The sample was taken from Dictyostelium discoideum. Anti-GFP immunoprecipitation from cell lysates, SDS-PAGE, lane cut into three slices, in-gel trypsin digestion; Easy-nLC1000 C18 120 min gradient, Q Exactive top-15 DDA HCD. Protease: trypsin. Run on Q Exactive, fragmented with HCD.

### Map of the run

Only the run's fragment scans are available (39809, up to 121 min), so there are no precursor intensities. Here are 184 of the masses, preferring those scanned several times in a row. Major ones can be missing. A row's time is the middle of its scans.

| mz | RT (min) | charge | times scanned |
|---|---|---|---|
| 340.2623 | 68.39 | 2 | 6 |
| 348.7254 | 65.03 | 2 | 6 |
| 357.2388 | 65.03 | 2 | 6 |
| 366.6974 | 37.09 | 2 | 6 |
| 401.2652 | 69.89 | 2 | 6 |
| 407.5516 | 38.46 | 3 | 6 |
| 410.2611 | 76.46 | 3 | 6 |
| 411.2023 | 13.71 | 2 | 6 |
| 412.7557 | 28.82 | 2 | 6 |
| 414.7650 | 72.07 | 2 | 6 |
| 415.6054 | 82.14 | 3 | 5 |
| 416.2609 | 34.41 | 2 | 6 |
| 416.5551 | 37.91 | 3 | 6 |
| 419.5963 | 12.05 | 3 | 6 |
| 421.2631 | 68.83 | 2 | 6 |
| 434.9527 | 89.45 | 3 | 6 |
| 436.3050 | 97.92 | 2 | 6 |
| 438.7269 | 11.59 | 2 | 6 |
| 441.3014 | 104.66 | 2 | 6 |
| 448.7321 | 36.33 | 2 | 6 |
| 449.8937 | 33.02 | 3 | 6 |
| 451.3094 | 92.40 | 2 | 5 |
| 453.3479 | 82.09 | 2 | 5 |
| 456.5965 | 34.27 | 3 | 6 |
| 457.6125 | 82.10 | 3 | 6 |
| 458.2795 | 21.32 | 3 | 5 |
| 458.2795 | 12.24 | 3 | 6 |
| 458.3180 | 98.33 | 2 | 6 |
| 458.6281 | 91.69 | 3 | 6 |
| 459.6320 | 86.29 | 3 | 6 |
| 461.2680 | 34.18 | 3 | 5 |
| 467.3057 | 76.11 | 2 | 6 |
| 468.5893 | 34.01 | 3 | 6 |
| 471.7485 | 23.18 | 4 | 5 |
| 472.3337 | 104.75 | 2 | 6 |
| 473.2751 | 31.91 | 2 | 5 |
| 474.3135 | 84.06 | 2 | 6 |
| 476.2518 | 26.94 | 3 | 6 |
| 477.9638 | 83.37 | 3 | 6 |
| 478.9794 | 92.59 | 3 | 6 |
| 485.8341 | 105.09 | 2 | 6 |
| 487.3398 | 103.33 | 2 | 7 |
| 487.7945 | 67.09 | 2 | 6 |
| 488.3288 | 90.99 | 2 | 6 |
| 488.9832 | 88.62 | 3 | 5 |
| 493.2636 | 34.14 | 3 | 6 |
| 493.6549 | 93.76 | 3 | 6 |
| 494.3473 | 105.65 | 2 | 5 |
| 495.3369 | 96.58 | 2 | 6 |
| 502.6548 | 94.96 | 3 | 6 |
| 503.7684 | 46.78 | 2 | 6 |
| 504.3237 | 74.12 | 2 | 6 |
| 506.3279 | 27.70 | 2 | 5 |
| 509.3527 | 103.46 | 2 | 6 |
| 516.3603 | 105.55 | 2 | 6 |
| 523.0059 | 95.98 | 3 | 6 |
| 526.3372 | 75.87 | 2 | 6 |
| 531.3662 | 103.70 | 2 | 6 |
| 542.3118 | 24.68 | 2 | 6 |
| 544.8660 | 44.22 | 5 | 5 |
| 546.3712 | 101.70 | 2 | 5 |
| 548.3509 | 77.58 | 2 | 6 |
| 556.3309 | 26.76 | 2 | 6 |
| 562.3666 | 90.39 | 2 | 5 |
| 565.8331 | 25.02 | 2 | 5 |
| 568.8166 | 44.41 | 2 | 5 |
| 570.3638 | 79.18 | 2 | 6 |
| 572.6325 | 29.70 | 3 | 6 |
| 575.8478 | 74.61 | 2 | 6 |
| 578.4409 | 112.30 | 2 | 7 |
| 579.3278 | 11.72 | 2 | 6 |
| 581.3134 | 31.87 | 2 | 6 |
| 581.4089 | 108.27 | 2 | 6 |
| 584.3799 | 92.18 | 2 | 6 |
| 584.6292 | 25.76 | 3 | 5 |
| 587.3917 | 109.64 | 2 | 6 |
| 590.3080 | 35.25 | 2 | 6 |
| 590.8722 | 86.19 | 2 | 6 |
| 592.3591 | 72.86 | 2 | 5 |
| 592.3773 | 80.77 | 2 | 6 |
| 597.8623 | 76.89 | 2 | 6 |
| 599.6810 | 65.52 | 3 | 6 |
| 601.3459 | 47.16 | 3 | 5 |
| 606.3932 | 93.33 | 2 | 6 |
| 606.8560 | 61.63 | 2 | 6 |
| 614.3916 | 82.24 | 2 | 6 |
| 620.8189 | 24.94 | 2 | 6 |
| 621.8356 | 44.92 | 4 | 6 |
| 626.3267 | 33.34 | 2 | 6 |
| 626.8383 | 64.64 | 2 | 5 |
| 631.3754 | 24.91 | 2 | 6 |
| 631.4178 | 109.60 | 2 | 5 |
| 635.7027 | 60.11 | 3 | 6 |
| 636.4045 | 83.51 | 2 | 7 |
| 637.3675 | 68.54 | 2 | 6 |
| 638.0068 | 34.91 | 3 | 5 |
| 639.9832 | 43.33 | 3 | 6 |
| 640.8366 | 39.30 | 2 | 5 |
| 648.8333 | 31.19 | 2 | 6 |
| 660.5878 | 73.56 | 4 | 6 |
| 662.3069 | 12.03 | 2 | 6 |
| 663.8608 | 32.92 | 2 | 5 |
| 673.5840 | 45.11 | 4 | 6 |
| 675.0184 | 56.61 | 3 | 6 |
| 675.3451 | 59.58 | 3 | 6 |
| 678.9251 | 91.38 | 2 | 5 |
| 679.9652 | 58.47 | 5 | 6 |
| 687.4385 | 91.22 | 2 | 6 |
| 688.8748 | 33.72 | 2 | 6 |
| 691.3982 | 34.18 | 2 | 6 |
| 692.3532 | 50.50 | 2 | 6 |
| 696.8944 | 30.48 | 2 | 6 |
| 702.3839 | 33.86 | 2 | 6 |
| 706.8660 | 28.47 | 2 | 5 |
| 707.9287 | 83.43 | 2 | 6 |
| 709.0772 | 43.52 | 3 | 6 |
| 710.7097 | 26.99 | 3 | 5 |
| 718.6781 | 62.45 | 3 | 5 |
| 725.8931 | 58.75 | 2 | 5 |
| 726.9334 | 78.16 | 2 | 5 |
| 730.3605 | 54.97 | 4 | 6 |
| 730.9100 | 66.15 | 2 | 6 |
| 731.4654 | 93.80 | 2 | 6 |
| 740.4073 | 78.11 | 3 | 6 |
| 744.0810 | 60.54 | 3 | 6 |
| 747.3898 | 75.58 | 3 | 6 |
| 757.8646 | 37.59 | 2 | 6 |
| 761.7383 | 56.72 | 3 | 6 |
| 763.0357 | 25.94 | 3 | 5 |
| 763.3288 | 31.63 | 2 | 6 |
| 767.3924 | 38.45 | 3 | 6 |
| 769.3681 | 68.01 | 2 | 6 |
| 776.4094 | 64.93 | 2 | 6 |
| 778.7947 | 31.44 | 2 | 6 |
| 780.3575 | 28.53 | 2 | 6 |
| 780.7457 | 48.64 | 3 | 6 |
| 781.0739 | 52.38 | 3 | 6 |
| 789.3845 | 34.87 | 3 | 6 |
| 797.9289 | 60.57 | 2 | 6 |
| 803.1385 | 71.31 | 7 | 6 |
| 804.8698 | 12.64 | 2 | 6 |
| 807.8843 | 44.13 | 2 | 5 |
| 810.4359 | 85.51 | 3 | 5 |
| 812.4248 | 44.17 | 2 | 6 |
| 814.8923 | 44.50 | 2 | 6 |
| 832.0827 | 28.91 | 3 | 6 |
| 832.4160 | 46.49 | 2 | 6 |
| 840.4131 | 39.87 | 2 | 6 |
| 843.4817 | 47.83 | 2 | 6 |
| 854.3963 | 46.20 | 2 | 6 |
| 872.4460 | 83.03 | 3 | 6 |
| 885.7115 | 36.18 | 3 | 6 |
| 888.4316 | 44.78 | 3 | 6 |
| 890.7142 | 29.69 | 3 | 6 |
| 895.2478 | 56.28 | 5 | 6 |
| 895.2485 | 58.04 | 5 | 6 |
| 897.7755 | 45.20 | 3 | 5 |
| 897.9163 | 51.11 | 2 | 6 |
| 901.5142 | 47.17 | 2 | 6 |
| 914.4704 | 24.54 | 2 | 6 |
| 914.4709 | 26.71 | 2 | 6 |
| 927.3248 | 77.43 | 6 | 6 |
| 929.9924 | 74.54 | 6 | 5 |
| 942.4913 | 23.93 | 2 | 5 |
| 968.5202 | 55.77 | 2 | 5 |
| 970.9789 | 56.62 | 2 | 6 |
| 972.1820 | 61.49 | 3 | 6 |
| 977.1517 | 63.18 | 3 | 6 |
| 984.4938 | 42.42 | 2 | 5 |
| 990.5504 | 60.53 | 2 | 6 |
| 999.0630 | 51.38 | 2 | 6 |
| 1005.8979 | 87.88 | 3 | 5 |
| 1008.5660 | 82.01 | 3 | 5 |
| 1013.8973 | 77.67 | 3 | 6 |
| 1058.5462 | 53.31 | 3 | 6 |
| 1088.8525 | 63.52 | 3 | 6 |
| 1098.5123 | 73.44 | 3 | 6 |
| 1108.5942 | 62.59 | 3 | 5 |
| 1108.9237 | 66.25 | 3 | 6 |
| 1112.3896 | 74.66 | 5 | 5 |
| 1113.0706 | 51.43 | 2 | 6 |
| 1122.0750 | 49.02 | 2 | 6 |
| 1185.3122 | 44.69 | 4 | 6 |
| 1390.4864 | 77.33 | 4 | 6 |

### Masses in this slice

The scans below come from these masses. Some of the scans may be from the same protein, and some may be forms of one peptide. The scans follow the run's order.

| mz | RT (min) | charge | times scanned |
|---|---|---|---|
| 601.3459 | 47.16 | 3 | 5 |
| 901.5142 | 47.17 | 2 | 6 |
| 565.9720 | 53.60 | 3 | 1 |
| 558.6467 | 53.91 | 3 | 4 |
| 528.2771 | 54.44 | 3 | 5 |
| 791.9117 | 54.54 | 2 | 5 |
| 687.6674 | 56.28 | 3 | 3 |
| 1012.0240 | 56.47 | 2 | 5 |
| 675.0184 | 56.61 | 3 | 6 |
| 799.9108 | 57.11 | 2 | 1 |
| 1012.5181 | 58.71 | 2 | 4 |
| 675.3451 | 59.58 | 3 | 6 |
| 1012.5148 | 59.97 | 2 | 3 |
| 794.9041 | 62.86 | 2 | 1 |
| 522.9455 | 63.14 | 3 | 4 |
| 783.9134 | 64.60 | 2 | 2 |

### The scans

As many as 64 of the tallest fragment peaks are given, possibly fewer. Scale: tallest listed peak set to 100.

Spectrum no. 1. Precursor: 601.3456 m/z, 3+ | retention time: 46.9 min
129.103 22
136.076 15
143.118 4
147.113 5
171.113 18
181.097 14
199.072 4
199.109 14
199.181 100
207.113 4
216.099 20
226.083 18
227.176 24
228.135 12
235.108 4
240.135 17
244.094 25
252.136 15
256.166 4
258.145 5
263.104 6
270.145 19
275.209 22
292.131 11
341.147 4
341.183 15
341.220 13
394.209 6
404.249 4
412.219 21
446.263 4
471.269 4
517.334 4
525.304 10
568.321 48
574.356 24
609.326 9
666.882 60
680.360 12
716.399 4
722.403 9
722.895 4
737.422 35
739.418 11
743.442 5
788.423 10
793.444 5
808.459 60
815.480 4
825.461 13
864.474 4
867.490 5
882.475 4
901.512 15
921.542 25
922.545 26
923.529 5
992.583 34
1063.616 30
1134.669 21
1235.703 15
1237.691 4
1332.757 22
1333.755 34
Candidate peptides:
  IINEPTAAAIAYGLEKK [confident, 99%]
Protein: Heat shock cognate 70 kDa protein 2 (hspE-1, Q557E0) (or a close relative)
Peak assignments: 129.103 (y1-H2O), 136.076 (imm. Y), 143.118 (internal GL-CO), 147.113 (y1), 171.113 (internal GL), 181.097 (internal PT-H2O), 199.109 (internal PT), 199.181 (a2), 207.113 (internal AY-CO), 216.099 (internal NE-CO), 226.083 (internal NE-H2O), 227.176 (b2), 228.135 (internal IN), 235.108 (internal AY), 240.135 (internal EK-H2O), 244.094 (internal NE), 252.136 (internal PTA-H2O), 256.166 (internal AAI), 258.145 (internal EK), 270.145 (internal PTA), 275.209 (y2), 292.131 (internal AYG), 341.147 (internal NEP), 341.183 (internal PTAA), 341.220 (b3), 404.249 (y3), 412.219 (internal PTAAA), 517.334 (y4), 525.304 (internal PTAAAI), 574.356 (y5), 666.882 (y13++), 722.403 (y14-H2O++), 722.895 (y14-NH3++), 737.422 (y6), 788.423 (y15++), 808.459 (y7), 901.512 (p++), 921.542 (y8), 922.545 (y8 isotope), 992.583 (y9), 1063.616 (y10), 1235.703 (y12), 1332.757 (y13), 1333.755 (y13 isotope)

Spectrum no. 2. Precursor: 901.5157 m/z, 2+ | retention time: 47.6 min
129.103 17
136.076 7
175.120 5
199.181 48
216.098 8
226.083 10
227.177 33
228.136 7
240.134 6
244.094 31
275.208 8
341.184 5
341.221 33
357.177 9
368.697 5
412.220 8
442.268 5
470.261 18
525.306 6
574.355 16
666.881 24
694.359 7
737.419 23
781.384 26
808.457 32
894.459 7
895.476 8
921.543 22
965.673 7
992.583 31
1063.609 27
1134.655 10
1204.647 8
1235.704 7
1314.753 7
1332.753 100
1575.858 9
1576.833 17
Same neutral mass as scan 1, at another charge. Recurring here: that scan's y6, y7, y8, y9, y10, y12, y13 and y13++.
Candidate peptides:
  IINEPTAAAIAYGLEKK [confident, 99%]
Protein: Heat shock cognate 70 kDa protein 2 (hspE-1, Q557E0) (or a close relative)
Peak assignments: 129.103 (y1-H2O), 136.076 (imm. Y), 199.181 (a2), 216.098 (internal NE-CO), 226.083 (internal NE-H2O), 227.177 (b2), 228.136 (internal IN), 244.094 (internal NE), 275.208 (y2), 341.184 (internal PTAA), 341.221 (b3), 357.177 (internal INE), 412.220 (internal PTAAA), 442.268 (a4), 470.261 (b4), 525.306 (internal PTAAAI), 574.355 (y5), 666.881 (y13++), 737.419 (y6), 808.457 (y7), 921.543 (y8), 992.583 (y9), 1063.609 (y10), 1134.655 (y11), 1235.704 (y12), 1314.753 (y13-H2O), 1332.753 (y13), 1575.858 (y15)

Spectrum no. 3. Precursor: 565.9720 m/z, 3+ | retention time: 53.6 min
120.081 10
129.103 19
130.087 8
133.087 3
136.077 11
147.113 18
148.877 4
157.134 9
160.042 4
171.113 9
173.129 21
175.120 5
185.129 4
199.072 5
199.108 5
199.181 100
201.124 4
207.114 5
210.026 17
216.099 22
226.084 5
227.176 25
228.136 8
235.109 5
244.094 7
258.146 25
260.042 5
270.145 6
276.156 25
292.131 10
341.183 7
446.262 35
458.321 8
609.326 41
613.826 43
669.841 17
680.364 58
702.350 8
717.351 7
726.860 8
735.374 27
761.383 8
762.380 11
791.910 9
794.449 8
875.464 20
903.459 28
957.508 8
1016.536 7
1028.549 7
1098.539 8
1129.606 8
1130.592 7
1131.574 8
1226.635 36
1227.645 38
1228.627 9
Candidate peptides: unidentified

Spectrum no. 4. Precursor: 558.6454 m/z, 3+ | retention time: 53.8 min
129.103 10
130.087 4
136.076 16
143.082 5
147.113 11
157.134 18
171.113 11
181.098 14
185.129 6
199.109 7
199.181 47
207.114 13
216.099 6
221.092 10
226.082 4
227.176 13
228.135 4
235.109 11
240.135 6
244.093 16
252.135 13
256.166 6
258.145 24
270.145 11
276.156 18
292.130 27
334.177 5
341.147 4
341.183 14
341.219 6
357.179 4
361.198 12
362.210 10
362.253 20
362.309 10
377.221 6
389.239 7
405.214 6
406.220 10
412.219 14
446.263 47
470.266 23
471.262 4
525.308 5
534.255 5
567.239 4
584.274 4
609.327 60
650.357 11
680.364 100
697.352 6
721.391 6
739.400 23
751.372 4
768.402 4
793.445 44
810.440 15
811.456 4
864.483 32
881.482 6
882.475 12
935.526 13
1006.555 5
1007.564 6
Against scan 1, the neutral mass is about 128.10 Da lighter. Recurring here: scan 1's b2, b3 and y1. Moved by the same mass: that scan's y3 to 276.156 (y2 here), y4 to 389.239 (y3 here), y5 to 446.263 (y4 here), y6 to 609.327 (y5 here), y7 to 680.364 (y6 here).
Candidate peptides:
  IINEPTAAAIAYGLEK [confident, 99%]
Protein: Heat shock cognate 70 kDa protein 2 (hspE-1, Q557E0) (or a close relative)
Peak assignments: 129.103 (y1-H2O), 130.087 (y1-NH3), 136.076 (imm. Y), 143.082 (internal AA), 147.113 (y1), 157.134 (internal AI-CO), 171.113 (internal GL), 181.098 (internal PT-H2O), 185.129 (internal AI), 199.109 (internal PT), 199.181 (a2), 207.114 (internal AY-CO), 216.099 (internal NE-CO), 221.092 (internal YG), 226.082 (internal NE-H2O), 227.176 (b2), 228.135 (internal IN), 235.109 (internal AY), 244.093 (internal NE), 252.135 (internal PTA-H2O), 256.166 (internal AAI), 258.145 (y2-H2O), 270.145 (internal PTA), 276.156 (y2), 292.130 (internal AYG), 334.177 (internal YGL), 341.147 (internal NEP), 341.183 (internal PTAA), 341.219 (b3), 357.179 (internal INE), 389.239 (y3), 405.214 (internal IAYG), 412.219 (internal PTAAA), 446.263 (y4), 470.266 (b4), 525.308 (internal PTAAAI), 609.327 (y5), 650.357 (b6-H2O), 680.364 (y6), 721.391 (b7-H2O), 739.400 (b7), 793.445 (y7), 810.440 (b8), 864.483 (y8), 881.482 (b9), 935.526 (y9), 1006.555 (y10)

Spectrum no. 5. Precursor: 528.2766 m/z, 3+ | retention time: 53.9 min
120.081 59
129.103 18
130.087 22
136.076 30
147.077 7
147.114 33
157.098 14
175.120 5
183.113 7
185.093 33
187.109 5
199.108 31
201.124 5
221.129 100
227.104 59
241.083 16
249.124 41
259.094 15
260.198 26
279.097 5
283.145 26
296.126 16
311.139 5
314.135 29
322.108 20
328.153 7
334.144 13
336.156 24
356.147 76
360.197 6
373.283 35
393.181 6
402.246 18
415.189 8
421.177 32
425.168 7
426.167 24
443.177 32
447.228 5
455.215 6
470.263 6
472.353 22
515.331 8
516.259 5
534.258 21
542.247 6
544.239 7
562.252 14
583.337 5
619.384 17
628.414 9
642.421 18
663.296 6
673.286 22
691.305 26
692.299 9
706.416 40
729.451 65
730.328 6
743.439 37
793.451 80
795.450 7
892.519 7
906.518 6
Candidate peptides:
  TFSPEEVSSM[+15.9949]VLLK [confident, 99%]
Protein: Heat shock cognate 70 kDa protein 2 (hspE-1, Q557E0)
Peak assignments: 120.081 (imm. F), 129.103 (y1-H2O), 130.087 (y1-NH3), 147.114 (y1), 157.098 (internal SP-CO), 185.093 (internal SP), 187.109 (internal VS), 199.108 (internal PE-CO), 221.129 (a2), 227.104 (internal PE), 241.083 (internal EE-H2O), 249.124 (b2), 259.094 (internal EE), 260.198 (y2), 296.126 (internal SPE-H2O), 314.135 (internal SPE), 322.108 (internal SSM[+15.9949]), 334.144 (internal SM[+15.9949]V), 336.156 (b3), 356.147 (internal PEE), 360.197 (internal M[+15.9949]VL), 373.283 (y3), 421.177 (internal VSSM[+15.9949]), 443.177 (internal SPEE), 447.228 (internal SM[+15.9949]VL), 455.215 (internal PEEV), 472.353 (y4), 534.258 (a5), 542.247 (internal PEEVS), 544.239 (b5-H2O), 562.252 (b5), 619.384 (y5), 642.421 (y6-CH4SO), 673.286 (b6-H2O), 706.416 (y6), 729.451 (y7-CH4SO), 793.451 (y7), 892.519 (y8)
Apparently also in the isolation window: FYDILGVAR (2+), giving 175.120 (y1), 311.139 (b2), 402.246 (y4), 426.167 (b3), 515.331 (y5), 628.414 (y6), 743.439 (y7)

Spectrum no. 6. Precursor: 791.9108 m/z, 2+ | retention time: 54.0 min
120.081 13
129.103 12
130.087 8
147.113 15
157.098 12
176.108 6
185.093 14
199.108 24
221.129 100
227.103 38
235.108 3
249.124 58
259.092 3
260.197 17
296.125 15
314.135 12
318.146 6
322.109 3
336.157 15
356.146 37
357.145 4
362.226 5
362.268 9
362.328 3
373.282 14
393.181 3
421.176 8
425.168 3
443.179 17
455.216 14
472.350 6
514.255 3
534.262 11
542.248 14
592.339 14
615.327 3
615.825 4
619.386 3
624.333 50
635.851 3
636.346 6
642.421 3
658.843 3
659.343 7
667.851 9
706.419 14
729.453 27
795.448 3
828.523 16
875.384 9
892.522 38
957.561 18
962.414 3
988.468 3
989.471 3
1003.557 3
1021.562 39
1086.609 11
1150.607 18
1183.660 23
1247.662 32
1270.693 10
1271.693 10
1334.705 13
Same neutral mass as scan 5, at another charge and at about the same time. Shared peaks include scan 5's b3, y1, y2, y3, y4, y5, y6 and y8.
Candidate peptides:
  TFSPEEVSSM[+15.9949]VLLK [confident, 99%]
Protein: Heat shock cognate 70 kDa protein 2 (hspE-1, Q557E0)
Peak assignments: 120.081 (imm. F), 129.103 (y1-H2O), 130.087 (y1-NH3), 147.113 (y1), 157.098 (internal SP-CO), 185.093 (internal SP), 199.108 (internal PE-CO), 221.129 (a2), 227.103 (internal PE), 235.108 (internal FS), 249.124 (b2), 259.092 (internal EE), 260.197 (y2), 296.125 (internal SPE-H2O), 314.135 (internal SPE), 318.146 (b3-H2O), 322.109 (internal SSM[+15.9949]), 336.157 (b3), 356.146 (internal PEE), 373.282 (y3), 421.176 (internal VSSM[+15.9949]), 443.179 (internal SPEE), 455.216 (internal PEEV), 472.350 (y4), 542.248 (internal PEEVS), 615.327 (y11-H2O++), 615.825 (y11-NH3++), 619.386 (y5), 624.333 (y11++), 635.851 (y12-CH4SO++), 642.421 (y6-CH4SO), 658.843 (y12-H2O++), 667.851 (y12++), 706.419 (y6), 729.453 (y7-CH4SO), 828.523 (y8-CH4SO), 892.522 (y8), 957.561 (y9-CH4SO), 1003.557 (y9-H2O), 1021.562 (y9), 1086.609 (y10-CH4SO), 1150.607 (y10), 1183.660 (y11-CH4SO), 1247.662 (y11), 1270.693 (y12-CH4SO), 1271.693 (y12-CH4SO isotope)

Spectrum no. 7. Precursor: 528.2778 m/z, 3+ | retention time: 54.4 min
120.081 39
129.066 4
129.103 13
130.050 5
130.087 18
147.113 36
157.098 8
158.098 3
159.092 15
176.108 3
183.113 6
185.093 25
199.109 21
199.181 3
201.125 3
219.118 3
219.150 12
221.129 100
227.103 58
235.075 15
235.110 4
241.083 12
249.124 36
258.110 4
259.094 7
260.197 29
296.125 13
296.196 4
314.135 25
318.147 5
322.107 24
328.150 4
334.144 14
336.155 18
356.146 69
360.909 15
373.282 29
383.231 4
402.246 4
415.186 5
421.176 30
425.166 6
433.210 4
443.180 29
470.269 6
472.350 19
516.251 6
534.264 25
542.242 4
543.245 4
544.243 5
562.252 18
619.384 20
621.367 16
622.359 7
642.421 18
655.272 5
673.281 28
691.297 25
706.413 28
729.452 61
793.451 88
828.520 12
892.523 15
Same precursor as scan 5. Shared peaks include that scan's y1, y2, y3, y4, y5, y6, y7 and y8.
Candidate peptides:
  TFSPEEVSSM[+15.9949]VLLK [confident, 99%]
Protein: Heat shock cognate 70 kDa protein 2 (hspE-1, Q557E0)
Peak assignments: 120.081 (imm. F), 129.103 (y1-H2O), 130.087 (y1-NH3), 147.113 (y1), 157.098 (internal SP-CO), 185.093 (internal SP), 199.109 (internal PE-CO), 221.129 (a2), 227.103 (internal PE), 235.075 (internal SM[+15.9949]), 235.110 (internal FS), 241.083 (internal EE-H2O), 249.124 (b2), 259.094 (internal EE), 260.197 (y2), 296.125 (internal SPE-H2O), 314.135 (internal SPE), 318.147 (b3-H2O), 322.107 (internal SSM[+15.9949]), 334.144 (internal SM[+15.9949]V), 336.155 (b3), 356.146 (internal PEE), 373.282 (y3), 421.176 (internal VSSM[+15.9949]), 433.210 (b4), 443.180 (internal SPEE), 472.350 (y4), 544.243 (b5-H2O), 562.252 (b5), 619.384 (y5), 642.421 (y6-CH4SO), 673.281 (b6-H2O), 691.297 (b6), 706.413 (y6), 729.452 (y7-CH4SO), 793.451 (y7), 828.520 (y8-CH4SO), 892.523 (y8)

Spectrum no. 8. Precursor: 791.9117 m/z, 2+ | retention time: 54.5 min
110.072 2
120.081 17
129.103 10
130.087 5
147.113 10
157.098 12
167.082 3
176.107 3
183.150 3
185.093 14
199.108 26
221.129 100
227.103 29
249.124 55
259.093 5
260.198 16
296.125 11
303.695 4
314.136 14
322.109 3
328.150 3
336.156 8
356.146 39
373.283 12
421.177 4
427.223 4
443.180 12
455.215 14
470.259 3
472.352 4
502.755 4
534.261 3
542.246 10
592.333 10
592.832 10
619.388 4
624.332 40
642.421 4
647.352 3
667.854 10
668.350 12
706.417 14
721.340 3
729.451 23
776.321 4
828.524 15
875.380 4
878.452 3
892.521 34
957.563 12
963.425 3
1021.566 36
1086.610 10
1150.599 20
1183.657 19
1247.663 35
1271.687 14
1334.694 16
The same neutral mass as scan 5, in a different charge state. Recurring here: that scan's b3, y1, y2, y3, y4, y5, y6 and y8.
Candidate peptides:
  TFSPEEVSSM[+15.9949]VLLK [confident, 99%]
Protein: Heat shock cognate 70 kDa protein 2 (hspE-1, Q557E0)
Peak assignments: 120.081 (imm. F), 129.103 (y1-H2O), 130.087 (y1-NH3), 147.113 (y1), 157.098 (internal SP-CO), 167.082 (internal SP-H2O), 185.093 (internal SP), 199.108 (internal PE-CO), 221.129 (a2), 227.103 (internal PE), 249.124 (b2), 259.093 (internal EE), 260.198 (y2), 296.125 (internal SPE-H2O), 314.136 (internal SPE), 322.109 (internal SSM[+15.9949]), 336.156 (b3), 356.146 (internal PEE), 373.283 (y3), 421.177 (internal VSSM[+15.9949]), 443.180 (internal SPEE), 455.215 (internal PEEV), 472.352 (y4), 542.246 (internal PEEVS), 592.333 (y11-CH4SO++), 592.832 (y11-CH4SO++ isotope), 619.388 (y5), 624.332 (y11++), 642.421 (y6-CH4SO), 667.854 (y12++), 668.350 (y12++ isotope), 706.417 (y6), 729.451 (y7-CH4SO), 828.524 (y8-CH4SO), 892.521 (y8), 957.563 (y9-CH4SO), 1021.566 (y9), 1086.610 (y10-CH4SO), 1150.599 (y10), 1183.657 (y11-CH4SO), 1247.663 (y11), 1334.694 (y12)

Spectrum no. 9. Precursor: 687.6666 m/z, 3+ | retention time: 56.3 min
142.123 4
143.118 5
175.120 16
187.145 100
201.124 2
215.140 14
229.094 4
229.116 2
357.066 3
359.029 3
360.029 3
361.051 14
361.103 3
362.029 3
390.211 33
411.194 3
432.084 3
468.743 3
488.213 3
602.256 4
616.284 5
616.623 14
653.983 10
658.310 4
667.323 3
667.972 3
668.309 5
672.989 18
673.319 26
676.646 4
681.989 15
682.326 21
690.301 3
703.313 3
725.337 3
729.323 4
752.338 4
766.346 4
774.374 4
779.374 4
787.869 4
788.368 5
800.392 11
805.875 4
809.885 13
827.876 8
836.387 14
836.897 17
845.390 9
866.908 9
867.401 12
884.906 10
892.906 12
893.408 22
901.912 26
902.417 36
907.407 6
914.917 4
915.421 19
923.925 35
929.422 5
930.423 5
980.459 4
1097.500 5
Candidate peptides: none found

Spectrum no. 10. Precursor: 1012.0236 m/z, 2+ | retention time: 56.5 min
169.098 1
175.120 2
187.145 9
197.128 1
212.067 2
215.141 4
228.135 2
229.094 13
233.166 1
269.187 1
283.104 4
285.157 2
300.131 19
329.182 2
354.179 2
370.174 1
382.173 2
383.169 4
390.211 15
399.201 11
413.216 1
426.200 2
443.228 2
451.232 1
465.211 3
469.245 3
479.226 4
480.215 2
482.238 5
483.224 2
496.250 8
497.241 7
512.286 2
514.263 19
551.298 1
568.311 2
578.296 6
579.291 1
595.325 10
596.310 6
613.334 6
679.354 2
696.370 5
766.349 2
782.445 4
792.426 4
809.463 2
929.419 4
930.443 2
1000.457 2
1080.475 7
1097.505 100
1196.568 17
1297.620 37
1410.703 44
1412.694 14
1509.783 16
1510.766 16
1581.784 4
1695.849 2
Candidate peptides:
  TINNAVITVPAYFNDSQR [confident, 99%]
Protein: Heat shock cognate 70 kDa protein 2 (hspE-1, Q557E0) (or a close relative)
Peak assignments: 169.098 (internal PA), 175.120 (y1), 187.145 (a2), 197.128 (b2-H2O), 215.141 (b2), 228.135 (internal IN), 229.094 (internal NN), 285.157 (internal NAV), 300.131 (internal NNA), 329.182 (b3), 390.211 (y3), 399.201 (internal NNAV), 413.216 (internal INNA), 426.200 (b4-NH3), 443.228 (b4), 496.250 (b5-H2O), 497.241 (b5-NH3), 514.263 (b5), 595.325 (b6-H2O), 596.310 (b6-NH3), 613.334 (b6), 766.349 (y6), 809.463 (b8-H2O), 929.419 (y7), 1000.457 (y8), 1080.475 (y9-NH3), 1097.505 (y9), 1196.568 (y10), 1297.620 (y11), 1410.703 (y12), 1509.783 (y13)

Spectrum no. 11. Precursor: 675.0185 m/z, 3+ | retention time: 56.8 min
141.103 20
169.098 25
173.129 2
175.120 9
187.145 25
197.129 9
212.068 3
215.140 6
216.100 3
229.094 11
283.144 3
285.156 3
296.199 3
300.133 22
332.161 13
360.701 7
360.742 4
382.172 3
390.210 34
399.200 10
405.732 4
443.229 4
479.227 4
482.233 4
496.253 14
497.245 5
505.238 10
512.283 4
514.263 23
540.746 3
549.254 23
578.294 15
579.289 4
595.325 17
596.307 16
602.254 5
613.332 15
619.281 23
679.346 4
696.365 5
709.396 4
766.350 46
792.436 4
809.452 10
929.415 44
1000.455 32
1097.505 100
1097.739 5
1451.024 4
The same neutral mass as scan 10, at another charge and at about the same time. Shared peaks include that scan's b5, b6, y1, y3, y6, y7, y8 and y9.
Candidate peptides:
  TINNAVITVPAYFNDSQR [confident, 99%]
Protein: Heat shock cognate 70 kDa protein 2 (hspE-1, Q557E0) (or a close relative)
Peak assignments: 141.103 (internal PA-CO), 169.098 (internal PA), 175.120 (y1), 187.145 (a2), 197.129 (b2-H2O), 215.140 (b2), 216.100 (internal SQ), 229.094 (internal NN), 285.156 (internal NAV), 300.133 (internal NNA), 332.161 (internal PAY), 390.210 (y3), 399.200 (internal NNAV), 443.229 (b4), 479.227 (internal PAYF), 496.253 (b5-H2O), 505.238 (y4), 514.263 (b5), 540.746 (y9-NH3++), 549.254 (y9++), 595.325 (b6-H2O), 596.307 (b6-NH3), 602.254 (y5-NH3), 613.332 (b6), 619.281 (y5), 709.396 (b7-NH3), 766.350 (y6), 809.452 (b8-H2O), 929.415 (y7), 1000.455 (y8), 1097.505 (y9)

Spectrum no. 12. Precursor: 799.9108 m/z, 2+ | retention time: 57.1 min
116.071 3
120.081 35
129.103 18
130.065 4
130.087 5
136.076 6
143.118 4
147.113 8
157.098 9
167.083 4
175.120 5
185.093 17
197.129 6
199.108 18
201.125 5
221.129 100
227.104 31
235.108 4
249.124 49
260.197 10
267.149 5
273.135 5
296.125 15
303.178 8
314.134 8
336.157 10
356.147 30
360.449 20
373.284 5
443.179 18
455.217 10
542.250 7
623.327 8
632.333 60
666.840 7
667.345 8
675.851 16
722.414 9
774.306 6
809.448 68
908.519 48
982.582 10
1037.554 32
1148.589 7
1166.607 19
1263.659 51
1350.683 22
Against scan 7, this peptide measures about 16.00 Da heavier. The peaks in common include scan 7's b2, b3, y1, y2 and y3. Shifted by that mass: scan 7's y6 to 722.414, y7 to 809.448, y8 to 908.519.
Candidate peptides:
  TFSPEEVSSM[+31.9898]VLLK [probable, 85%]
Protein: Heat shock cognate 70 kDa protein 2 (hspE-1, Q557E0)
Peak assignments: 120.081 (imm. F), 129.103 (y1-H2O), 130.087 (y1-NH3), 147.113 (y1), 157.098 (internal SP-CO), 167.083 (internal SP-H2O), 185.093 (internal SP), 199.108 (internal PE-CO), 221.129 (a2), 227.104 (internal PE), 235.108 (internal FS), 249.124 (b2), 260.197 (y2), 296.125 (internal SPE-H2O), 314.134 (internal SPE), 336.157 (b3), 356.147 (internal PEE), 373.284 (y3), 443.179 (internal SPEE), 455.217 (internal PEEV), 542.250 (internal PEEVS), 623.327 (y11-H2O++), 632.333 (y11++), 666.840 (y12-H2O++), 667.345 (y12-H2O++ isotope), 675.851 (y12++), 722.414 (y6), 809.448 (y7), 908.519 (y8), 1037.554 (y9), 1148.589 (y10-H2O), 1166.607 (y10), 1263.659 (y11), 1350.683 (y12)

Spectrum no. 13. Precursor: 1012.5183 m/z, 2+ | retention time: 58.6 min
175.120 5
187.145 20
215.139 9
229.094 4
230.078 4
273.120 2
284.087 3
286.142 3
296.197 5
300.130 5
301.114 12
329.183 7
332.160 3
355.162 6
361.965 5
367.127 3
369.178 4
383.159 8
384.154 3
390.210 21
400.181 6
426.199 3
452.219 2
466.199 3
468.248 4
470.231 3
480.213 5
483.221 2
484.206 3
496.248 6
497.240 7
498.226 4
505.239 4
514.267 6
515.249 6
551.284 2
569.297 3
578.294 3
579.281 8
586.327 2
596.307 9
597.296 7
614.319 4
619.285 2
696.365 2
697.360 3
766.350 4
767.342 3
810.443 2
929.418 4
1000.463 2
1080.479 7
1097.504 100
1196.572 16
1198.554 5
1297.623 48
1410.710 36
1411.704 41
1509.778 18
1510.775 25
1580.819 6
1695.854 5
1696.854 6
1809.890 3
Against scan 11, the neutral mass is about 0.99 Da heavier. Shared peaks include scan 11's y1, y3, y4, y5, y6, y7, y8 and y9. Moved by the same mass: scan 11's b5 to 515.249, b6 to 614.319.
Candidate peptides:
  TINN[+0.9840]AVITVPAYFNDSQR [confident, 98%]
Protein: Heat shock cognate 70 kDa protein 2 (hspE-1, Q557E0) (or a close relative)
Peak assignments: 175.120 (y1), 187.145 (a2), 215.139 (b2), 230.078 (internal NN[+0.9840]), 286.142 (internal N[+0.9840]AV), 301.114 (internal NN[+0.9840]A), 329.183 (b3), 332.160 (internal PAY), 390.210 (y3), 426.199 (b4-H2O), 497.240 (b5-H2O), 498.226 (b5-NH3), 505.239 (y4), 515.249 (b5), 586.327 (a6), 596.307 (b6-H2O), 597.296 (b6-NH3), 614.319 (b6), 619.285 (y5), 766.350 (y6), 810.443 (b8-H2O), 929.418 (y7), 1000.463 (y8), 1080.479 (y9-NH3), 1097.504 (y9), 1196.572 (y10), 1297.623 (y11), 1410.710 (y12), 1411.704 (y12 isotope), 1509.778 (y13), 1510.775 (y13 isotope), 1580.819 (y14), 1695.854 (y15), 1696.854 (y15 isotope), 1809.890 (y16)

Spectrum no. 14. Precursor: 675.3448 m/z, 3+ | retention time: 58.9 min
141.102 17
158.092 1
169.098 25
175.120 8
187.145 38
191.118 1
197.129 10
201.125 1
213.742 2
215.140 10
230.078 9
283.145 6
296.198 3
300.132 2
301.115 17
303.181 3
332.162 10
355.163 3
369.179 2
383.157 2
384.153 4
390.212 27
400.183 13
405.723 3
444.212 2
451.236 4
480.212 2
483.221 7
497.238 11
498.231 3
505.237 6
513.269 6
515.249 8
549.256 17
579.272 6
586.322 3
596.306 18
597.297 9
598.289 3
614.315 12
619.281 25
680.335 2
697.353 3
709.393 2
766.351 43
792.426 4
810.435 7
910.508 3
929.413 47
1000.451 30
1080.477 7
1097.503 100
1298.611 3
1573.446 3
Candidate peptides:
  TINN[+0.9840]AVITVPAYFNDSQR [possible, 50%]
  TIN[+0.9840]NAVITVPAYFNDSQR [possible, 50%]
The fragments leave the site open.
Protein: Heat shock cognate 70 kDa protein 2 (hspE-1, Q557E0) (or a close relative)
Peak assignments (first sequence): 141.102 (internal PA-CO), 158.092 (y1-NH3), 169.098 (internal PA), 175.120 (y1), 187.145 (a2), 197.129 (b2-H2O), 201.125 (internal TV), 215.140 (b2), 230.078 (internal NN[+0.9840]), 301.115 (internal NN[+0.9840]A), 303.181 (y2), 332.162 (internal PAY), 390.212 (y3), 400.183 (internal NN[+0.9840]AV), 444.212 (b4), 497.238 (b5-H2O), 505.237 (y4), 515.249 (b5), 549.256 (y9++), 586.322 (a6), 596.306 (b6-H2O), 614.315 (b6), 619.281 (y5), 709.393 (b7-H2O), 766.351 (y6), 810.435 (b8-H2O), 929.413 (y7), 1000.451 (y8), 1080.477 (y9-NH3), 1097.503 (y9)

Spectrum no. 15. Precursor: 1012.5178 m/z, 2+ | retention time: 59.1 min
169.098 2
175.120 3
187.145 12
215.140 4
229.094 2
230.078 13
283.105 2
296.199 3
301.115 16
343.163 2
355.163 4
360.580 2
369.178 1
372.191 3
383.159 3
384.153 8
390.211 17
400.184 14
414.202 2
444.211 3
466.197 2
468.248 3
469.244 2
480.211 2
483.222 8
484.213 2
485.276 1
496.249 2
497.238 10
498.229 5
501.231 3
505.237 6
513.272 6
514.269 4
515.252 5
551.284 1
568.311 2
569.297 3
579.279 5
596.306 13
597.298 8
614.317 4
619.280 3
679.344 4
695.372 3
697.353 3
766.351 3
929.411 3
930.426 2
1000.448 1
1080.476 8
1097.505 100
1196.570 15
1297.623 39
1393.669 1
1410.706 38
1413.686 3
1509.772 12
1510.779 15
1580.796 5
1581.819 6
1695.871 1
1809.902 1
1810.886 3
The same precursor as scan 13. A modification may sit on another residue here, which would move the fragments between the two sites. Recurring here: scan 13's y6, y7, y8, y9, y10, y11, y12 and y13.
Candidate peptides:
  TIN[+0.9840]NAVITVPAYFNDSQR [likely, 65%]
  TINN[+0.9840]AVITVPAYFNDSQR [unlikely, 30%]
The fragments leave the site open.
Protein: Heat shock cognate 70 kDa protein 2 (hspE-1, Q557E0) (or a close relative)
Peak assignments (first sequence): 169.098 (internal PA), 175.120 (y1), 187.145 (a2), 215.140 (b2), 230.078 (internal N[+0.9840]N), 301.115 (internal N[+0.9840]NA), 343.163 (internal IN[+0.9840]N), 390.211 (y3), 400.184 (internal N[+0.9840]NAV), 414.202 (internal IN[+0.9840]NA), 444.211 (b4), 497.238 (b5-H2O), 505.237 (y4), 515.252 (b5), 596.306 (b6-H2O), 614.317 (b6), 619.280 (y5), 766.351 (y6), 929.411 (y7), 1000.448 (y8), 1080.476 (y9-NH3), 1097.505 (y9), 1196.570 (y10), 1297.623 (y11), 1393.669 (y12-NH3), 1410.706 (y12), 1509.772 (y13), 1510.779 (y13 isotope)

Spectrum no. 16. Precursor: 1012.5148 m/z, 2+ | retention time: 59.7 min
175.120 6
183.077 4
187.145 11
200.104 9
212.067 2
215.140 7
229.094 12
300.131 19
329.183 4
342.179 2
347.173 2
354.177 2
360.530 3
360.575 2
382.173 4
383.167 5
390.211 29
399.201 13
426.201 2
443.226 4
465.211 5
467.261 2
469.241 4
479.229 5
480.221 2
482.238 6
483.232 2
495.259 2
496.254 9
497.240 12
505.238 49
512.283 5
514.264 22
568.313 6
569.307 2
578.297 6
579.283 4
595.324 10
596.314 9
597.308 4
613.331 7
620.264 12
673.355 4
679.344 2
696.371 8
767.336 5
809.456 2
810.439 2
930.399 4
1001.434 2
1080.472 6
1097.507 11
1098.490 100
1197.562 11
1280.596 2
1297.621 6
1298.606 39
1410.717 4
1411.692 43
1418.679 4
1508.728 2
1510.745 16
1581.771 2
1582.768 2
The same precursor as scan 13. A modification may sit on another residue here, which would move the fragments between the two sites. Shared peaks include scan 13's b2, b3, y1, y3 and y4.
Candidate peptides:
  TINNAVITVPAYFN[+0.9840]DSQR [confident, 99%]
Protein: Heat shock cognate 70 kDa protein 2 (hspE-1, Q557E0) (or a close relative)
Peak assignments: 175.120 (y1), 187.145 (a2), 215.140 (b2), 229.094 (internal NN), 300.131 (internal NNA), 329.183 (b3), 342.179 (internal INN), 390.211 (y3), 399.201 (internal NNAV), 426.201 (b4-NH3), 443.226 (b4), 479.229 (internal PAYF), 496.254 (b5-H2O), 497.240 (b5-NH3), 505.238 (y4), 514.264 (b5), 595.324 (b6-H2O), 613.331 (b6), 620.264 (y5), 767.336 (y6), 809.456 (b8-H2O), 810.439 (b8-NH3), 930.399 (y7), 1001.434 (y8), 1080.472 (y9-H2O), 1098.490 (y9), 1197.562 (y10), 1280.596 (y11-H2O), 1298.606 (y11), 1411.692 (y12)

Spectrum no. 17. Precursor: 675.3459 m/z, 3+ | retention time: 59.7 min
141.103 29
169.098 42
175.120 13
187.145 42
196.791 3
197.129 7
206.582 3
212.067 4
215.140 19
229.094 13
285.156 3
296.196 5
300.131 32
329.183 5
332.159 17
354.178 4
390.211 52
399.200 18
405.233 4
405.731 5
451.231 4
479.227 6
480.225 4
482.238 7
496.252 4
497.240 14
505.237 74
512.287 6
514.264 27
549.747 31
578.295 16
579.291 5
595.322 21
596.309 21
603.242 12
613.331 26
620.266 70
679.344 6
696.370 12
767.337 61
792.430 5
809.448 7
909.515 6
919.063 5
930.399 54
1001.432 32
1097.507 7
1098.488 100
The same neutral mass as scan 16, in a different charge state and at about the same time. Recurring here: that scan's y1, y3, y4, y5, y6, y7, y8 and y9.
Candidate peptides:
  TINNAVITVPAYFN[+0.9840]DSQR [confident, 99%]
Protein: Heat shock cognate 70 kDa protein 2 (hspE-1, Q557E0) (or a close relative)
Peak assignments: 141.103 (internal PA-CO), 169.098 (internal PA), 175.120 (y1), 187.145 (a2), 197.129 (b2-H2O), 215.140 (b2), 229.094 (internal NN), 285.156 (internal NAV), 300.131 (internal NNA), 329.183 (b3), 332.159 (internal PAY), 390.211 (y3), 399.200 (internal NNAV), 479.227 (internal PAYF), 496.252 (b5-H2O), 497.240 (b5-NH3), 505.237 (y4), 514.264 (b5), 549.747 (y9++), 595.322 (b6-H2O), 596.309 (b6-NH3), 603.242 (y5-NH3), 613.331 (b6), 620.266 (y5), 767.337 (y6), 809.448 (b8-H2O), 909.515 (b9-NH3), 930.399 (y7), 1001.432 (y8), 1098.488 (y9)

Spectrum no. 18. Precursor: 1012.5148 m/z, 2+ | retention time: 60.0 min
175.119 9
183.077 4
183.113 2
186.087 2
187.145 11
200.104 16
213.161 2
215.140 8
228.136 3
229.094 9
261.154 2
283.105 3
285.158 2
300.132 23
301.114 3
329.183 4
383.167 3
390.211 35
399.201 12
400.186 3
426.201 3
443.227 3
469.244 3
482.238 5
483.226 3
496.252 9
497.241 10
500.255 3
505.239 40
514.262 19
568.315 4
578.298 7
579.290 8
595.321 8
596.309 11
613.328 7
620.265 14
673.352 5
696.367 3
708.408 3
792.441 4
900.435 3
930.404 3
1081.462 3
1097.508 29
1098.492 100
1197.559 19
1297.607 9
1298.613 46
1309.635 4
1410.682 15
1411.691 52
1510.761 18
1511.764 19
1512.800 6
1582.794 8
Same precursor as scan 16 and at about the same time. The peaks in common include that scan's y3, y4, y5, y7, y9, y10, y11 and y12.
Candidate peptides:
  TINNAVITVPAYFN[+0.9840]DSQR [confident, 99%]
Protein: Heat shock cognate 70 kDa protein 2 (hspE-1, Q557E0) (or a close relative)
Peak assignments: 175.119 (y1), 186.087 (internal NA), 187.145 (a2), 213.161 (internal VI), 215.140 (b2), 228.136 (internal IN), 229.094 (internal NN), 285.158 (internal NAV), 300.132 (internal NNA), 329.183 (b3), 390.211 (y3), 399.201 (internal NNAV), 426.201 (b4-NH3), 443.227 (b4), 496.252 (b5-H2O), 497.241 (b5-NH3), 505.239 (y4), 514.262 (b5), 595.321 (b6-H2O), 596.309 (b6-NH3), 613.328 (b6), 620.265 (y5), 708.408 (b7-H2O), 930.404 (y7), 1081.462 (y9-NH3), 1098.492 (y9), 1197.559 (y10), 1298.613 (y11), 1411.691 (y12), 1510.761 (y13), 1511.764 (y13 isotope)

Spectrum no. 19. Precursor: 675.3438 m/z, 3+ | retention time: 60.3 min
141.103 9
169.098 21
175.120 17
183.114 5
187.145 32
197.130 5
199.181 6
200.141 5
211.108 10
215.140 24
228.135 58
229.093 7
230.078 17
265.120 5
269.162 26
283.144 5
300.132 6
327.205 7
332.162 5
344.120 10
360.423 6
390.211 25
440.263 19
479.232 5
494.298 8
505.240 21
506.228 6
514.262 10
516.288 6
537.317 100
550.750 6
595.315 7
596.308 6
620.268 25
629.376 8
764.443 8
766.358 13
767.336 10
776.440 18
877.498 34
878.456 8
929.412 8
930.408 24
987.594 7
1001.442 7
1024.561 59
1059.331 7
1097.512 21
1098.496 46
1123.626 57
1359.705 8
Same neutral mass as scan 16, at another charge. Shared peaks include that scan's y1, y3, y4, y5, y6, y7, y8 and y9.
Candidate peptides:
  TINNAVITVPAYFN[+0.9840]DSQR [confident, 98%]
Protein: Heat shock cognate 70 kDa protein 2 (hspE-1, Q557E0) (or a close relative)
Peak assignments: 175.120 (y1), 187.145 (a2), 197.130 (b2-H2O), 215.140 (b2), 300.132 (internal NNA), 332.162 (internal PAY), 390.211 (y3), 479.232 (internal PAYF), 505.240 (y4), 514.262 (b5), 595.315 (b6-H2O), 596.308 (b6-NH3), 620.268 (y5), 767.336 (y6), 930.408 (y7), 1001.442 (y8), 1098.496 (y9)

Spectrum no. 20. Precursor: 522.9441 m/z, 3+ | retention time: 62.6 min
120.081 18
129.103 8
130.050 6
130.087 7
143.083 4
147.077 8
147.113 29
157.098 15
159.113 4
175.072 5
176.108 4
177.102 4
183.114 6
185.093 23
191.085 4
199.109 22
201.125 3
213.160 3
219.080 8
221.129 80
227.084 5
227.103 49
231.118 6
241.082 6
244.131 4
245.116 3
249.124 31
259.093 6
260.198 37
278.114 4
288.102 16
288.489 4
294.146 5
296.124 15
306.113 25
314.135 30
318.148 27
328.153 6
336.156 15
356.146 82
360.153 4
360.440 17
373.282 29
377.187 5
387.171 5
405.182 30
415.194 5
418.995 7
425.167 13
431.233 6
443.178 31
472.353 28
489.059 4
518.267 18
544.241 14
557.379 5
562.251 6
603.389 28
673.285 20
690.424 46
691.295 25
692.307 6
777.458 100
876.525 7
Against scan 6, the neutral mass is about 16.00 Da lighter. Recurring here: scan 6's b2, b3, y1, y2, y3 and y4. Moved by the same mass: scan 6's y5 to 603.389, y6 to 690.424, y8 to 876.525.
Candidate peptides:
  TFSPEEVSSMVLLK [confident, 99%]
Protein: Heat shock cognate 70 kDa protein 2 (hspE-1, Q557E0)
Peak assignments: 120.081 (imm. F), 129.103 (y1-H2O), 130.087 (y1-NH3), 147.077 (internal SS-CO), 147.113 (y1), 157.098 (internal SP-CO), 175.072 (internal SS), 185.093 (internal SP), 191.085 (internal SM-CO), 199.109 (internal PE-CO), 213.160 (internal VL), 219.080 (internal SM), 221.129 (a2), 227.103 (internal PE), 231.118 (internal MV), 241.082 (internal EE-H2O), 249.124 (b2), 259.093 (internal EE), 260.198 (y2), 288.102 (internal SSM-H2O), 296.124 (internal SPE-H2O), 306.113 (internal SSM), 314.135 (internal SPE), 318.148 (b3-H2O), 336.156 (b3), 356.146 (internal PEE), 373.282 (y3), 405.182 (internal VSSM), 431.233 (internal SMVL), 443.178 (internal SPEE), 472.353 (y4), 544.241 (b5-H2O), 562.251 (b5), 603.389 (y5), 673.285 (b6-H2O), 690.424 (y6), 691.295 (b6), 777.458 (y7), 876.525 (y8)

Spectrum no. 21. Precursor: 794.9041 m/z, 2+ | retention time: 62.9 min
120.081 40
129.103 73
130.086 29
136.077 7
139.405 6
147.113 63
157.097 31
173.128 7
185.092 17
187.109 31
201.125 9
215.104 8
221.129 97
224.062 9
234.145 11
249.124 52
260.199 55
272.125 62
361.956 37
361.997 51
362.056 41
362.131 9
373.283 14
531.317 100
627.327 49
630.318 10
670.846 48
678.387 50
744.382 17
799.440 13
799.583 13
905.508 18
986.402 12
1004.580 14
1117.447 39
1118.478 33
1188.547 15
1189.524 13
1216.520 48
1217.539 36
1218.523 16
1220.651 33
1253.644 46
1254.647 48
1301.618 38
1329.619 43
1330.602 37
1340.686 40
Against scan 20, the neutral mass is about 21.98 Da heavier. Recurring here: that scan's b2, y1, y2 and y3.
Candidate peptides:
  TFSPEEVSSMVLLK with a sodium ion in place of a proton (+21.982 Da); the site is not settled [probable, 90%]
Protein: Heat shock cognate 70 kDa protein 2 (hspE-1, Q557E0)
Peak assignments: 120.081 (imm. F), 129.103 (y1-H2O), 130.086 (y1-NH3), 147.113 (y1), 157.097 (internal SP-CO), 185.092 (internal SP), 187.109 (internal VS), 221.129 (a2), 249.124 (b2), 260.199 (y2), 373.283 (y3), 627.327 (y11++), 670.846 (y12++), 744.382 (y13++), 986.402 (b9), 1117.447 (b10), 1216.520 (b11), 1253.644 (y11), 1254.647 (y11 isotope), 1301.618 (a12), 1329.619 (b12), 1340.686 (y12)

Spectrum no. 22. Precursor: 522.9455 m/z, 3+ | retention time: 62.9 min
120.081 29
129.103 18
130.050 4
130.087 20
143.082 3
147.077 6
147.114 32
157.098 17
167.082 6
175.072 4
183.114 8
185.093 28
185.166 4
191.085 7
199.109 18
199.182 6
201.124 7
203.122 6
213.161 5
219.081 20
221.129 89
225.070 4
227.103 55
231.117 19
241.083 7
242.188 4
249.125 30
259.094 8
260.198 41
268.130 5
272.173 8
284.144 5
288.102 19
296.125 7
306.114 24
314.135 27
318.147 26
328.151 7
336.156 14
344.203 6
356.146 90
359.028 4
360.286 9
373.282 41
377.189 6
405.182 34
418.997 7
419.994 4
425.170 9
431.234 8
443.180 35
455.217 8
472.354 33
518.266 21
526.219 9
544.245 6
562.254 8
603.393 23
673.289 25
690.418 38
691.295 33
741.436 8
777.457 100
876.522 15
Same precursor as scan 20 and at about the same time. The peaks in common include that scan's y1, y2, y3, y4, y5, y6, y7 and y8.
Candidate peptides:
  TFSPEEVSSMVLLK [confident, 99%]
Protein: Heat shock cognate 70 kDa protein 2 (hspE-1, Q557E0)
Peak assignments: 120.081 (imm. F), 129.103 (y1-H2O), 130.087 (y1-NH3), 147.077 (internal SS-CO), 147.114 (y1), 157.098 (internal SP-CO), 167.082 (internal SP-H2O), 175.072 (internal SS), 185.093 (internal SP), 185.166 (internal VL-CO), 191.085 (internal SM-CO), 199.109 (internal PE-CO), 213.161 (internal VL), 219.081 (internal SM), 221.129 (a2), 227.103 (internal PE), 231.117 (b2-H2O), 241.083 (internal EE-H2O), 242.188 (y2-H2O), 249.125 (b2), 259.094 (internal EE), 260.198 (y2), 288.102 (internal SSM-H2O), 296.125 (internal SPE-H2O), 306.114 (internal SSM), 314.135 (internal SPE), 318.147 (b3-H2O), 336.156 (b3), 344.203 (internal MVL), 356.146 (internal PEE), 373.282 (y3), 405.182 (internal VSSM), 431.234 (internal SMVL), 443.180 (internal SPEE), 455.217 (internal PEEV), 472.354 (y4), 544.245 (b5-H2O), 562.254 (b5), 603.393 (y5), 673.289 (b6-H2O), 690.418 (y6), 691.295 (b6), 777.457 (y7), 876.522 (y8)

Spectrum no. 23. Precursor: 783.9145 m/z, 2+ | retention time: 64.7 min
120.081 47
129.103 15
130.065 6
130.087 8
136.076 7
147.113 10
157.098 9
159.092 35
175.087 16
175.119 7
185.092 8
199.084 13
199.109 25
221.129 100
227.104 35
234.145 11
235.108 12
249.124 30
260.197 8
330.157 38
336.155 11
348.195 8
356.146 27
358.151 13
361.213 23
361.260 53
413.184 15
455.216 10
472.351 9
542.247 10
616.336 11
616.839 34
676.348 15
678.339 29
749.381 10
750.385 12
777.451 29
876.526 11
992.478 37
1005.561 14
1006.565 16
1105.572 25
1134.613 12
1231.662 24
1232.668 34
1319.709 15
The same neutral mass as scan 22, in a different charge state, but 2 min later. Shared peaks include scan 22's b2, b3, y1, y2, y4, y7 and y8.
Candidate peptides:
  TFSPEEVSSMVLLK [confident, 99%]
Protein: Heat shock cognate 70 kDa protein 2 (hspE-1, Q557E0)
Peak assignments: 120.081 (imm. F), 129.103 (y1-H2O), 130.087 (y1-NH3), 147.113 (y1), 221.129 (a2), 249.124 (b2), 260.197 (y2), 336.155 (b3), 356.146 (internal PEE), 455.216 (internal PEEV), 472.351 (y4), 542.247 (internal PEEVS), 616.336 (y11++), 777.451 (y7), 876.526 (y8), 1005.561 (y9), 1006.565 (y9 isotope), 1134.613 (y10), 1231.662 (y11), 1232.668 (y11 isotope)

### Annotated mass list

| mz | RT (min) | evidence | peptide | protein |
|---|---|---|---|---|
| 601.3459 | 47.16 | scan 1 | IINEPTAAAIAYGLEKK | hspE-1 (or a close relative) |
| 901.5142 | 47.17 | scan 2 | IINEPTAAAIAYGLEKK | hspE-1 (or a close relative) |
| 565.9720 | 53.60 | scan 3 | unknown | - |
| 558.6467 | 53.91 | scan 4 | IINEPTAAAIAYGLEK | hspE-1 (or a close relative) |
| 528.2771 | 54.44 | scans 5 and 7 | TFSPEEVSSM[+15.9949]VLLK | hspE-1 |
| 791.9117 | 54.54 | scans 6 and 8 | TFSPEEVSSM[+15.9949]VLLK | hspE-1 |
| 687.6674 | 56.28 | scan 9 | unknown | - |
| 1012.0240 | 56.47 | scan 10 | TINNAVITVPAYFNDSQR | hspE-1 (or a close relative) |
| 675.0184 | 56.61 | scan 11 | TINNAVITVPAYFNDSQR | hspE-1 (or a close relative) |
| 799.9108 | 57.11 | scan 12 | TFSPEEVSSM[+31.9898]VLLK | hspE-1 |
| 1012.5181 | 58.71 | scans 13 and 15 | TINN[+0.9840]AVITVPAYFNDSQR | hspE-1 (or a close relative) |
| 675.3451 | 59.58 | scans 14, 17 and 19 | TINNAVITVPAYFN[+0.9840]DSQR | hspE-1 (or a close relative) |
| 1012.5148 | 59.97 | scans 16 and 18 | TINNAVITVPAYFN[+0.9840]DSQR | hspE-1 (or a close relative) |
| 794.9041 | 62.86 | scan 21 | TFSPEEVSSMVLLK + a sodium ion in place of a proton (+21.982 Da) (site open) | hspE-1 |
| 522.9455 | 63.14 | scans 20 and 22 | TFSPEEVSSMVLLK | hspE-1 |
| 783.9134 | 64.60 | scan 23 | TFSPEEVSSMVLLK | hspE-1 |

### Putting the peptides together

- Scans 1, 2, 4, 5, 6, 7, 8, 10, 11, 12, 13, 14, 15, 16, 17, 18, 19, 20, 21, 22 and 23: 4 peptides of Heat shock cognate 70 kDa protein 2 (hspE-1, Q557E0). These scans cover residues 112-125, 137-154 and 171-187 of its 632 residues. 3 of the peptides could also come from a close relative.